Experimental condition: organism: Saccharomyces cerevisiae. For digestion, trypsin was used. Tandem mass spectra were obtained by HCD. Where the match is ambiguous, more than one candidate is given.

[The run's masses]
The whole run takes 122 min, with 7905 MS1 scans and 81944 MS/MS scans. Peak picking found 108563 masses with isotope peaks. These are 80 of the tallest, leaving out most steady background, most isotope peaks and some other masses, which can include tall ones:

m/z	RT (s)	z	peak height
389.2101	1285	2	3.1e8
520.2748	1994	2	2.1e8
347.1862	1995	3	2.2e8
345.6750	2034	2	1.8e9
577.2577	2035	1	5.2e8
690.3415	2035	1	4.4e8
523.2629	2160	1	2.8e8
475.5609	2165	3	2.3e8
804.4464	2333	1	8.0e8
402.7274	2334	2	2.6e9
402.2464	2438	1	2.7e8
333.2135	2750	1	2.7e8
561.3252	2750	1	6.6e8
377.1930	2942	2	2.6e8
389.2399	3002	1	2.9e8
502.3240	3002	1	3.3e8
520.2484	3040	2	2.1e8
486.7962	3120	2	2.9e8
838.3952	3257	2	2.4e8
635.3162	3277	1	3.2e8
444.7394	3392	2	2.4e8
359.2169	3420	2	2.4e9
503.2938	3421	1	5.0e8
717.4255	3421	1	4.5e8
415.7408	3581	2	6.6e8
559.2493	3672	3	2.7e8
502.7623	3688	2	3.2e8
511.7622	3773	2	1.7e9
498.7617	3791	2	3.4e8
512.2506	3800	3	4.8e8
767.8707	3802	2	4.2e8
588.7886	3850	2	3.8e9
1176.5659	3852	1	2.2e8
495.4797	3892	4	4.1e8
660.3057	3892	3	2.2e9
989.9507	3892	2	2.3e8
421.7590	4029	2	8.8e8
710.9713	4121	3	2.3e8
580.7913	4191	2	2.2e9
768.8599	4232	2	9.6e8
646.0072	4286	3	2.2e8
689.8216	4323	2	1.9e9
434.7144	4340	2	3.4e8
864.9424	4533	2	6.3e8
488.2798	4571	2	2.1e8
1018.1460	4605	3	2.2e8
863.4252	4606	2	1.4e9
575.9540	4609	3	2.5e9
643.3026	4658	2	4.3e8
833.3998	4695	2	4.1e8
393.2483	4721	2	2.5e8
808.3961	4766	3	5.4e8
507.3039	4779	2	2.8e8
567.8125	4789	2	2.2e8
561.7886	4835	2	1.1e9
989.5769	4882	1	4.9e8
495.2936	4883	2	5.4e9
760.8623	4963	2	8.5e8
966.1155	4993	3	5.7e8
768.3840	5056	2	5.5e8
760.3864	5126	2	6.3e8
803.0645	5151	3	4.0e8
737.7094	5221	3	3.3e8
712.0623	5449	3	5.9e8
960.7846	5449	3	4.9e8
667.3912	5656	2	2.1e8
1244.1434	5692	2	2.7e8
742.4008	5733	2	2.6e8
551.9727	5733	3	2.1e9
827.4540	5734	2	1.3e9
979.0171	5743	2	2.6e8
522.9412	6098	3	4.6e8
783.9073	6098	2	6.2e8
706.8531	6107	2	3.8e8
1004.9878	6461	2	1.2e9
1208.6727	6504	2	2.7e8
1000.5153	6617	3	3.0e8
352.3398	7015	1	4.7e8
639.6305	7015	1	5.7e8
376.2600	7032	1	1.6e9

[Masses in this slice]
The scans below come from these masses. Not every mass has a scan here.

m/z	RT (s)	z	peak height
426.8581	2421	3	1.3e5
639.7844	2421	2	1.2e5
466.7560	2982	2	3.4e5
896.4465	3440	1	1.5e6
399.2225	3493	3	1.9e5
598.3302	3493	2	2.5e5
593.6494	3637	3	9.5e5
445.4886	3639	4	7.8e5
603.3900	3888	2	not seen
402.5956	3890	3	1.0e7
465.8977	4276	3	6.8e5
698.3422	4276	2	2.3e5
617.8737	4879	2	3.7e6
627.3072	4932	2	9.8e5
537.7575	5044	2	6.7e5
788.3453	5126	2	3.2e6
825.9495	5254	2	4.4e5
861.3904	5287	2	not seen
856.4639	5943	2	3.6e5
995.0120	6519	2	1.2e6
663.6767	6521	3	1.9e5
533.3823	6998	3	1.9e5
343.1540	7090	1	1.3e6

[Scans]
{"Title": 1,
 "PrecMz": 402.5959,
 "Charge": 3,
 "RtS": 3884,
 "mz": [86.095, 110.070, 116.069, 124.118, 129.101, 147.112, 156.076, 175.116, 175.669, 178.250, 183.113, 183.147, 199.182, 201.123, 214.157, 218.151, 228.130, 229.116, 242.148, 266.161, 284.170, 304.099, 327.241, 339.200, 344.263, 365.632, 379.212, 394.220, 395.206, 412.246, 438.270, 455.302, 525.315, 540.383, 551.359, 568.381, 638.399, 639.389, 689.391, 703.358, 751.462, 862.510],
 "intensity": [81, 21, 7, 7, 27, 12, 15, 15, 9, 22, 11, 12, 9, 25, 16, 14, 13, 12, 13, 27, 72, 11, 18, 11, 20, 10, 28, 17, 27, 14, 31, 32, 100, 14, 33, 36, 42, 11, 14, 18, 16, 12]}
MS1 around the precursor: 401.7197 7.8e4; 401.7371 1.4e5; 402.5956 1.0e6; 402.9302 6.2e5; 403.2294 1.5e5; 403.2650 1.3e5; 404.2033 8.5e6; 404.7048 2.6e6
Annotated peaks: imm(L/I) 86.095, imm(H) 110.070, y1-H2O 129.101, y1 147.112, int. QL-CO 214.157, int. QL 242.148, y2-H2O 266.161, y2 284.170, b3 327.241, y3-H2O 394.220, y3-NH3 395.206, b4-NH3 438.270, b4 455.302, y4 525.315, b5-NH3 551.359, b5 568.381, y5 638.399, y7-NH3 862.510
Top hit: KVVQLILQHK
Assignment confidence: confident, 99%

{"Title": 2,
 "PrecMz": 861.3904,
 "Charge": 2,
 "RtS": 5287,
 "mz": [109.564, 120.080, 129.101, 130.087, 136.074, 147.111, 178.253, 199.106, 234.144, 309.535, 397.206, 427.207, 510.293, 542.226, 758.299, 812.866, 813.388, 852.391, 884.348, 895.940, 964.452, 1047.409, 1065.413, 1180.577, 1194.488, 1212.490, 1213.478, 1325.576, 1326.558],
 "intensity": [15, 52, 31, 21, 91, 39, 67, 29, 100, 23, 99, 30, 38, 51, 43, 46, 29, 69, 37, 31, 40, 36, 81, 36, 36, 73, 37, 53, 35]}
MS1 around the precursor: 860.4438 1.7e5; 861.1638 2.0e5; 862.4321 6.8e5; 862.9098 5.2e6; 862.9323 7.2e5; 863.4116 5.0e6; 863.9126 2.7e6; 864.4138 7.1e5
Annotated peaks: imm(F) 120.080, y1-H2O 129.101, y1-NH3 130.087, imm(Y) 136.074, y1 147.111, int. PT 199.106, y2 234.144, y3 397.206, b4 427.207, y4 510.293, b5 542.226, b7 758.299, y14²⁺ 812.866, prec-H2O²⁺ 852.391, b9-H2O 884.348, b10-H2O 1047.409, b10 1065.413, b11-H2O 1194.488, b11 1212.490, b12 1325.576
Top hit: PPTMDTDGSYFLYSK
Assignment confidence: confident, 98%

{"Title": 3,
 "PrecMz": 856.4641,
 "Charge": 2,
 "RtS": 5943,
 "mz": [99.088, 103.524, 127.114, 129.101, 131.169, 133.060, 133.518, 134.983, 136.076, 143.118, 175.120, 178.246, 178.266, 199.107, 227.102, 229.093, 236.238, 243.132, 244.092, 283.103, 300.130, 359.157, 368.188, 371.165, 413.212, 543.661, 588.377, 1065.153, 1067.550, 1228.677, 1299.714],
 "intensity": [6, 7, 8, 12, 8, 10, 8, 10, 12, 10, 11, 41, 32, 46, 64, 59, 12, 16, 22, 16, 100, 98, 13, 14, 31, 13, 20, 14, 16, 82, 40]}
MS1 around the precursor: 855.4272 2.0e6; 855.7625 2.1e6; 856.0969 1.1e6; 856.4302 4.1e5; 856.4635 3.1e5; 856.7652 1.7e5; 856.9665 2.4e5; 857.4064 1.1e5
Annotated peaks: y1-H2O 129.101, b2 229.093, b3-NH3 283.103, b3 300.130, b4 413.212, y6 588.377, y12 1228.677, y13 1299.714
Top hit: NNAIAPDISIDGLSALK
Assignment confidence: fairly confident, 90%

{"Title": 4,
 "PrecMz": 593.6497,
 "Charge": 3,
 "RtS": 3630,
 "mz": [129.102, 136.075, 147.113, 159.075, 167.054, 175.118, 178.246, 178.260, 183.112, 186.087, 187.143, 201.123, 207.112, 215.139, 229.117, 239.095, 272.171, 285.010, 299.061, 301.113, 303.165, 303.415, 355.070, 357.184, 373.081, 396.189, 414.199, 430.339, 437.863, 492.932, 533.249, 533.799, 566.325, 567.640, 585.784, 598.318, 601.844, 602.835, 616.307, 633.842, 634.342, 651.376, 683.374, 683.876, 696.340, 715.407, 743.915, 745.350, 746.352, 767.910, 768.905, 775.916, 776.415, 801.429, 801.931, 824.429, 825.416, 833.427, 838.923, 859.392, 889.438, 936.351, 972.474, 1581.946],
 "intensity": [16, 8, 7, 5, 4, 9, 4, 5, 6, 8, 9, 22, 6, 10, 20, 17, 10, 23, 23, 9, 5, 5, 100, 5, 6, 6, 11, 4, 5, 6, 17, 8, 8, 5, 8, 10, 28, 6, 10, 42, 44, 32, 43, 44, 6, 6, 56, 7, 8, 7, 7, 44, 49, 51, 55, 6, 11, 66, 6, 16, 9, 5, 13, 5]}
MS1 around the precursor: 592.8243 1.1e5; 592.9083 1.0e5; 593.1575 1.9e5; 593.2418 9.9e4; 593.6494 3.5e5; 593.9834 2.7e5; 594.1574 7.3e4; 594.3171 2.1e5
Annotated peaks: y1 175.118, a2 201.123, b2 229.117, int. N[Deamidated]GQ 301.113, b4-H2O 396.189, b4 414.199, y8²⁺ 533.799, y9-CH4SO²⁺ 566.325, y9²⁺ 598.318, y10-CH4SO²⁺ 601.844, b11²⁺ 616.307, y10²⁺ 633.842, y10²⁺ 13C 634.342, y11-CH4SO²⁺ 651.376, y11²⁺ 683.374, y11²⁺ 13C 683.876, y13-CH4SO²⁺ 743.915, y13²⁺ 775.916, y13²⁺ 13C 776.415, y14-CH4SO²⁺ 801.429, y14-CH4SO²⁺ 13C 801.931, y14-H2O²⁺ 824.429, y14²⁺ 833.427
Top hit: IN[Deamidated]GQVAERPQHLIM[Oxidation]R
Assignment confidence: confident, 99%

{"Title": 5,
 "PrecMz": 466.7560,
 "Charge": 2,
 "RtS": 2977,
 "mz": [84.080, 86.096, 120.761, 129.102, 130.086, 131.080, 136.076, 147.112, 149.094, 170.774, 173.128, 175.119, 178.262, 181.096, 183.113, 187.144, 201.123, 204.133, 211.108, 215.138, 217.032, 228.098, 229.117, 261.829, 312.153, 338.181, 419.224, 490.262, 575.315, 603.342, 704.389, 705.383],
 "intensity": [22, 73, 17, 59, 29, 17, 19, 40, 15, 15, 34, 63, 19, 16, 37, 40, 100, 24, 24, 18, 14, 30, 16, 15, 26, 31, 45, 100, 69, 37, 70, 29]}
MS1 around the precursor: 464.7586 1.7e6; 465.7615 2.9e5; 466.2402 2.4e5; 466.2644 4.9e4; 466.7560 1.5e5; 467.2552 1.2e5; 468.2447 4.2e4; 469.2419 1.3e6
Annotated peaks: imm(K-NH3) 84.080, imm(L/I) 86.096, y1-H2O 129.102, y1-NH3 130.086, y1 147.112, int. TL-CO 187.144, a2 201.123, y2 204.133, b2-H2O 211.108, int. TL 215.138, b2 229.117, b3-H2O 312.153, y4 419.224, y5 490.262, y6 603.342, y7 704.389
Top hit: EVTLASQGK
Assignment confidence: confident, 99%

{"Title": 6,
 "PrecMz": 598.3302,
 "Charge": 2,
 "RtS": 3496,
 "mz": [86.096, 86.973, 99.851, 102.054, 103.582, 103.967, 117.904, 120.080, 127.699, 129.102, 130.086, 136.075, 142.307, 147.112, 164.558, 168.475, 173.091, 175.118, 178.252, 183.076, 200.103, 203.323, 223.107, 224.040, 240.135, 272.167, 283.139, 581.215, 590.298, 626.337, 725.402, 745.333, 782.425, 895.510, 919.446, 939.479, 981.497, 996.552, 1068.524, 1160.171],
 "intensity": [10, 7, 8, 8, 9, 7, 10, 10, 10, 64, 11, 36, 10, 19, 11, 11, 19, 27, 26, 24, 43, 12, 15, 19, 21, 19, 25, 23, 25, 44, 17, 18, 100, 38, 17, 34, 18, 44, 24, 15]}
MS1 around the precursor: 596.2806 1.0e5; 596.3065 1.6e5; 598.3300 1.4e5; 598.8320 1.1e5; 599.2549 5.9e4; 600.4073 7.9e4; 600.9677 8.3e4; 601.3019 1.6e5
Annotated peaks: imm(L/I) 86.096, y1 175.118, b2-NH3 183.076, b2 200.103, b3-H2O 283.139, y5 626.337, y6 725.402, y7 782.425, y8 895.510, y9 996.552
Top hit: AQTLGVSIHNR
Assignment confidence: confident, 99%

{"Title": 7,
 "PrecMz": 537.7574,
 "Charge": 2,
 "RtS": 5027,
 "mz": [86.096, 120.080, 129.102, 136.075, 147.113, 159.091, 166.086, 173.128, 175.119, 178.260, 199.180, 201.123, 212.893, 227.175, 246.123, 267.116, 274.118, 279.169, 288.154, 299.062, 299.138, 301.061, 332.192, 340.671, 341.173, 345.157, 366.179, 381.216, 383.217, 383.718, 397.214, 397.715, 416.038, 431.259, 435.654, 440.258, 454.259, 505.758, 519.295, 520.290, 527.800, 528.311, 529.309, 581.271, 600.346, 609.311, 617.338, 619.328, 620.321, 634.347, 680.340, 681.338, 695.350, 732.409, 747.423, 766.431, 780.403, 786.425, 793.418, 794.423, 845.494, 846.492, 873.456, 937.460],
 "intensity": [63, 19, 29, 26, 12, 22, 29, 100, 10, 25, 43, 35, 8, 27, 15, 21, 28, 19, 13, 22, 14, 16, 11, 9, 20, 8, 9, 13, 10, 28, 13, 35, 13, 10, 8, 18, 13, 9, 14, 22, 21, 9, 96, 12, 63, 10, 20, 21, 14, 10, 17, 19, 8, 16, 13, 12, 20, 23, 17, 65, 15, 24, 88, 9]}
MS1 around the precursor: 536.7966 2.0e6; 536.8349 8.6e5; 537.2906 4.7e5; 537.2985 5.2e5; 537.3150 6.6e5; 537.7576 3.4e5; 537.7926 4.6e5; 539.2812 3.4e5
Annotated peaks: imm(F) 120.080, y1-H2O 129.102, imm(Y) 136.075, y1 147.113, imm(W) 159.091, y2-NH3 201.123, a2 267.116, y3 332.192, y4 431.259, prec-CH4SO²⁺ 505.758, y5 617.338, y6 780.403
Top hit: M[Oxidation]FYWVNAK
Assignment confidence: fairly confident, 90%

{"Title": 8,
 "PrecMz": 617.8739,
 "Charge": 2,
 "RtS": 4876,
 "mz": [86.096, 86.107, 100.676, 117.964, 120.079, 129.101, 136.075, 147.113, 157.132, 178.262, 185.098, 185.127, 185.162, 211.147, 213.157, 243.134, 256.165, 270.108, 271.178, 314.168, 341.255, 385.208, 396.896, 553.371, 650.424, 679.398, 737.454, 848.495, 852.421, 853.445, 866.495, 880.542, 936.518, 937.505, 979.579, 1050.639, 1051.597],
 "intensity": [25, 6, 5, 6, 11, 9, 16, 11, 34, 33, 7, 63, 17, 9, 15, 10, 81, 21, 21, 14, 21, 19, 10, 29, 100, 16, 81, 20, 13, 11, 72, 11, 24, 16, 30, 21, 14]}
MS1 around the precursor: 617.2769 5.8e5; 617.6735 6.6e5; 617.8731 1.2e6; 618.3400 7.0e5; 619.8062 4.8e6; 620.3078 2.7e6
Annotated peaks: imm(L/I) 86.096, y1-H2O 129.101, y1 147.113, a2 157.132, b2 185.127, int. LE 243.134, b3 256.165, int. ALE 314.168, y3-H2O 341.255, int. AALE 385.208, y5 553.371, y6 650.424, y7 737.454, y8-H2O 848.495, y8 866.495, y9 979.579
Top hit: LAALESPPPVLK
Assignment confidence: confident, 99%

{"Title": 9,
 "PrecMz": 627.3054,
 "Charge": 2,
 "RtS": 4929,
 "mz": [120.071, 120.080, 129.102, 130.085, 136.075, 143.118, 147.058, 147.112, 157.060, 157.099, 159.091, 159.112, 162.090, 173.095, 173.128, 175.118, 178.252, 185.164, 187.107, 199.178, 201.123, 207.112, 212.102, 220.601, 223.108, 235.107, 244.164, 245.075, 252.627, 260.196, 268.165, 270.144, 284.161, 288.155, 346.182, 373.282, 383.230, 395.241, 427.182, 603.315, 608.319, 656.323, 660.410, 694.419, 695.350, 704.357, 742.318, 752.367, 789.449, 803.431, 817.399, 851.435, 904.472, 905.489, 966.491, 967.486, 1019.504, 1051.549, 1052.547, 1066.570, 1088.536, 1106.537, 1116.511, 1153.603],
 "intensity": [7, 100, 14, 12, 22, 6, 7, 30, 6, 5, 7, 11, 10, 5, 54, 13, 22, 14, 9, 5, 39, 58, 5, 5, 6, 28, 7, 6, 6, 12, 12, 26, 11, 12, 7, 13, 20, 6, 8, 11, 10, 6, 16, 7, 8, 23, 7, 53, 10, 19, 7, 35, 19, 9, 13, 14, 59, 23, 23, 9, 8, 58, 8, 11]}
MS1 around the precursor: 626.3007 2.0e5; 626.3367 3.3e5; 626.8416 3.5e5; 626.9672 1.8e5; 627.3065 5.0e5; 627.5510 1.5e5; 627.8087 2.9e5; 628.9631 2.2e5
Annotated peaks: imm(F) 120.080, y1-H2O 129.102, y1-NH3 130.085, y1 147.112, a2 207.112, b2 235.107, y2 260.196, y3 373.282, y5 660.410, y6 789.449, y7 904.472, y8 1019.504, y9-H2O 1088.536, y9 1106.537
Top hit: FSDDEC[+71.0371]ILIK
Assignment confidence: fairly confident, 90%

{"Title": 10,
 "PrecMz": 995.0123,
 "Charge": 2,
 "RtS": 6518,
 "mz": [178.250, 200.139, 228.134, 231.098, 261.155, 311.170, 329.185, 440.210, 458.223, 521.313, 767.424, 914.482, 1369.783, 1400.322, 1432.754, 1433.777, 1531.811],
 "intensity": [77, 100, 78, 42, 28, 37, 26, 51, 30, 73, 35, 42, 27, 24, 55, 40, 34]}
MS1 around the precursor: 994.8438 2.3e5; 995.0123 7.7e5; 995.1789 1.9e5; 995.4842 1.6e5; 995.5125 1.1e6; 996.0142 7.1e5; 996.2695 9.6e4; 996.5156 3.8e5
Annotated peaks: a2 200.139, b2 228.134, int. TE 231.098, y2 261.155, b3-H2O 311.170, b3 329.185, b4-H2O 440.210, b4 458.223, y4 521.313, y12 1432.754, y13 1531.811
Top hit: NITEVGTM[Oxidation]NVFFVFLNK
Assignment confidence: fairly confident, 90%

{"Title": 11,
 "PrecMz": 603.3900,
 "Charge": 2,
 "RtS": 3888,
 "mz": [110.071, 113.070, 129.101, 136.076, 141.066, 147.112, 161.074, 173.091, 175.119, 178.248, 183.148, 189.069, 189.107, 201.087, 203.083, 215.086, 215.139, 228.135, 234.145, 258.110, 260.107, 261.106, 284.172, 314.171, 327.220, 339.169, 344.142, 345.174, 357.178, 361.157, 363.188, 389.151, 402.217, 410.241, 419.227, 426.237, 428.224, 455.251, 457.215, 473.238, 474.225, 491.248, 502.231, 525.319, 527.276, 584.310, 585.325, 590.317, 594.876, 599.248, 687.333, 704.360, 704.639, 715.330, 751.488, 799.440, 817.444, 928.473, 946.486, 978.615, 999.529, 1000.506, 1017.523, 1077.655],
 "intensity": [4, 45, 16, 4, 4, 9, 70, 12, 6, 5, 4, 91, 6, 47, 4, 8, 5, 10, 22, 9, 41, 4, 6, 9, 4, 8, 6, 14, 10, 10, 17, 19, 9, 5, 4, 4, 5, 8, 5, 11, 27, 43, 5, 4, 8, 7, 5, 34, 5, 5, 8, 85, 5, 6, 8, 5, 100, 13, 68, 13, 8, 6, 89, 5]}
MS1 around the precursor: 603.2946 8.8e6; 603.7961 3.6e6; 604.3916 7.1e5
The same neutral mass as scan 1, in a different charge state and at about the same time. Recurring here: that scan's y1, y2 and y4.
Annotated peaks: imm(H) 110.071, y1-H2O 129.101, y1 147.112, y2 284.172, y4 525.319, prec-NH3²⁺ 594.876, y6 751.488, y8 978.615
Top hit: KVVQLILQHK
Assignment confidence: fairly confident, 90%

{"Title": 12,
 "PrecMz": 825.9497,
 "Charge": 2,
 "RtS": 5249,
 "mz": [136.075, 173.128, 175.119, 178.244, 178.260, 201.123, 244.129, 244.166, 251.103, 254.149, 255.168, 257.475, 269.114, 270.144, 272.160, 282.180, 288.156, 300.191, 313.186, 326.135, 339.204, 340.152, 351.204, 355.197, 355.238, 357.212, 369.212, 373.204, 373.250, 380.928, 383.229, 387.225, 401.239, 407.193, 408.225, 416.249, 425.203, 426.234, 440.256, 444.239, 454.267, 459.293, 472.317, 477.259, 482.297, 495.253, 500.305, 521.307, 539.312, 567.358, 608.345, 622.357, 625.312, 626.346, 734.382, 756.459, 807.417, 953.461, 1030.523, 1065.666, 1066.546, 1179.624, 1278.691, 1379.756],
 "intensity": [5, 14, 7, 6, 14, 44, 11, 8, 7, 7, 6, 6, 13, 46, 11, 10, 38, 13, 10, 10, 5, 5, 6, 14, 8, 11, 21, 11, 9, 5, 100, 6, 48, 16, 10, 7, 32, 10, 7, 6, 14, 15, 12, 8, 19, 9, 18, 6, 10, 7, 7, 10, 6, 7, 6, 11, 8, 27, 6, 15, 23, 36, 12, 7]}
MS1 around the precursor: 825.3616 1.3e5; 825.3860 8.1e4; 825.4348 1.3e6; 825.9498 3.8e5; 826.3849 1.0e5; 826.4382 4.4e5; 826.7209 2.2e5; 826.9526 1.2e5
Annotated peaks: imm(Y) 136.075, a3 244.166, b3-H2O 254.149, b3 272.160, int. PSK 313.186, b4-H2O 355.197, b4 373.204, y7-NH3²⁺ 425.203, b5-H2O 454.267, y4 459.293, b6-H2O 567.358, y5 622.357, y8 953.461, y9 1066.546, y10 1179.624, y11 1278.691, y12 1379.756
Top hit: SALTVIISEDYPSKK
Assignment confidence: confident, 98%

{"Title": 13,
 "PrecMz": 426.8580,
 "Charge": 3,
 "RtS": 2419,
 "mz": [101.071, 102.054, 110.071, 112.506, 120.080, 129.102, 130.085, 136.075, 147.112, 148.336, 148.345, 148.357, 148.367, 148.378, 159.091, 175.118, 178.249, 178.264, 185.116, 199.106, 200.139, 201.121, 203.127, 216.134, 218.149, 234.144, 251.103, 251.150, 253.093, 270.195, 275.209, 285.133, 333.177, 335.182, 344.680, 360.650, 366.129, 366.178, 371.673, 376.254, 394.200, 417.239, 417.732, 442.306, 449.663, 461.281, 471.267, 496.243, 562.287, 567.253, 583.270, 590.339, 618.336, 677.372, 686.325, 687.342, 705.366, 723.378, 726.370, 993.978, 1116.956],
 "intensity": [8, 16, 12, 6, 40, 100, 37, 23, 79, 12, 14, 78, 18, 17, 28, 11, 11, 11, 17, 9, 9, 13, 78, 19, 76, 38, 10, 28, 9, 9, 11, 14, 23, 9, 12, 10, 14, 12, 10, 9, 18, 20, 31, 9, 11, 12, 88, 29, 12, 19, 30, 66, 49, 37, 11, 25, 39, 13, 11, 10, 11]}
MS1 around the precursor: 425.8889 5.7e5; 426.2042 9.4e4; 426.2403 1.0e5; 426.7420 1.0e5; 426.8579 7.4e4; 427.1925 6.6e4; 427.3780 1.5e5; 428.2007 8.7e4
Annotated peaks: imm(E) 102.054, imm(H) 110.071, y1-H2O 129.102, y1-NH3 130.085, imm(Y) 136.075, y1 147.112, y2-H2O 200.139, y2-NH3 201.121, y2 218.149, b2 251.150, y3 333.177, int. SYD 366.129, b3 366.178, y4 496.243, b5 567.253, y5 583.270
Top hit: LHDSNESYDAK
Assignment confidence: confident, 99%

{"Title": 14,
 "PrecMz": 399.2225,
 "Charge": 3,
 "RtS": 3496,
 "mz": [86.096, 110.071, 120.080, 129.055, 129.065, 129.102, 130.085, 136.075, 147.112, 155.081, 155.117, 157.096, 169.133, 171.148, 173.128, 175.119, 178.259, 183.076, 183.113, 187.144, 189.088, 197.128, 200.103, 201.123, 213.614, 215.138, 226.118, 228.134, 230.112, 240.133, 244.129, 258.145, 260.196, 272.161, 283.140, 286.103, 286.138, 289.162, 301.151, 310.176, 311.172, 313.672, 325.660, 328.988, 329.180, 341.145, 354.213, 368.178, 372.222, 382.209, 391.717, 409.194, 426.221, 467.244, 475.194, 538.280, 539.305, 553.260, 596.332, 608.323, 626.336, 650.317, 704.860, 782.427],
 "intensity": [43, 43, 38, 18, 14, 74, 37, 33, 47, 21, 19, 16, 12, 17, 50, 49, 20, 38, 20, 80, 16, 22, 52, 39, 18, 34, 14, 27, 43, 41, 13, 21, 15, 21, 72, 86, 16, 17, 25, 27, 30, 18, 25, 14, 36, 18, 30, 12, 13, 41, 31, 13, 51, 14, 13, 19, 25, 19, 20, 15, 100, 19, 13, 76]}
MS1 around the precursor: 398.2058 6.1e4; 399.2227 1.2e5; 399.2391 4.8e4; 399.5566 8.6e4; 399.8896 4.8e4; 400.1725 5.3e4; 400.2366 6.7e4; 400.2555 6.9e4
Same neutral mass as scan 6, in a different charge state and at about the same time. The peaks in common include scan 6's b2, y1, y5 and y7.
Annotated peaks: imm(L/I) 86.096, imm(H) 110.071, y1 175.119, b2-NH3 183.076, b2 200.103, y3²⁺ 213.614, int. GVS-H2O 226.118, int. GVS 244.129, int. TLG 272.161, b3-H2O 283.140, y2 289.162, b3 301.151, y5²⁺ 313.672, y7²⁺ 391.717, y3-NH3 409.194, y3 426.221, y4 539.305, y5-H2O 608.323, y5 626.336, y7 782.427
Top hit: AQTLGVSIHNR
Assignment confidence: confident, 99%

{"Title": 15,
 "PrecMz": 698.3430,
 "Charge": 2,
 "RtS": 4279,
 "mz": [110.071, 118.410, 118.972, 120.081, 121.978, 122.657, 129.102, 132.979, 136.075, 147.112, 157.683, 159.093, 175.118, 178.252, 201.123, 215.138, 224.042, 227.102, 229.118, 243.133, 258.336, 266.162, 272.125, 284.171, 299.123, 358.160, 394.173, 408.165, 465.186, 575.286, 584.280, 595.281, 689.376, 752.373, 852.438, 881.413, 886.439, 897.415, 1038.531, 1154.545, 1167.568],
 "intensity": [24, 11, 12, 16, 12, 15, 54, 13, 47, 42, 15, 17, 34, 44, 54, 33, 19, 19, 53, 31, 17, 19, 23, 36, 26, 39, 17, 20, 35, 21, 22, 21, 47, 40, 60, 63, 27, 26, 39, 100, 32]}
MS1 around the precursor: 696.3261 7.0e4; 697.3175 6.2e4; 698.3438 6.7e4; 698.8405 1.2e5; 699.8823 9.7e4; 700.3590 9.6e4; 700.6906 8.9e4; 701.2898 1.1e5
Annotated peaks: y1-H2O 129.102, imm(Y) 136.075, y1 147.112, imm(W) 159.093, a2 201.123, b2 229.118, b3 358.160, y9-H2O²⁺ 575.286, y9²⁺ 584.280, y6 689.376, y7 852.438, y8 1038.531, y9 1167.568
Top hit: VEEWYGEDLKK
Assignment confidence: confident, 99%

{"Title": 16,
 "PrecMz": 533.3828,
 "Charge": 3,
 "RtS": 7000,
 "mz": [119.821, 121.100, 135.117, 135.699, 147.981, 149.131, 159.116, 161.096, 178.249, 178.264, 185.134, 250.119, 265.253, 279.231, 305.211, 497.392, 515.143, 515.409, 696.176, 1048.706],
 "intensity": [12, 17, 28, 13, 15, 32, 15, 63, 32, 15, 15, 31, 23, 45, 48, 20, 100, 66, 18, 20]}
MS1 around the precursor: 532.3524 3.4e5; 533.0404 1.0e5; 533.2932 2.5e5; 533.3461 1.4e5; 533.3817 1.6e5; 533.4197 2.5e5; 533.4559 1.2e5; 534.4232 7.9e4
Annotated peaks: nothing assigned
Top hit: unknown

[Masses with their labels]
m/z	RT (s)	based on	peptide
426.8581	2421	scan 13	LHDSNESYDAK
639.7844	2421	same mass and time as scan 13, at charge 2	LHDSNESYDAK
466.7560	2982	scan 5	EVTLASQGK
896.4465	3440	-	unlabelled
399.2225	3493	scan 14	AQTLGVSIHNR
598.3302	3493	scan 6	AQTLGVSIHNR
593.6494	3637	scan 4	IN[Deamidated]GQVAERPQHLIM[Oxidation]R
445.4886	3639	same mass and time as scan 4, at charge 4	IN[Deamidated]GQVAERPQHLIM[Oxidation]R
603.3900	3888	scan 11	KVVQLILQHK
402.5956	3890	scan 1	KVVQLILQHK
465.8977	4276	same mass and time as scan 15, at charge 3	VEEWYGEDLKK
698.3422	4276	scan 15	VEEWYGEDLKK
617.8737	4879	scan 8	LAALESPPPVLK
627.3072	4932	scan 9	FSDDEC[+71.0371]ILIK
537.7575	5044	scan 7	M[Oxidation]FYWVNAK
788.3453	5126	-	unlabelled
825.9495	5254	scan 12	SALTVIISEDYPSKK
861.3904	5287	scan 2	PPTMDTDGSYFLYSK
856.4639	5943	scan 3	NNAIAPDISIDGLSALK
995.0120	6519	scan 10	NITEVGTM[Oxidation]NVFFVFLNK
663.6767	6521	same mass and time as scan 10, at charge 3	NITEVGTM[Oxidation]NVFFVFLNK
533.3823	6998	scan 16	unlabelled
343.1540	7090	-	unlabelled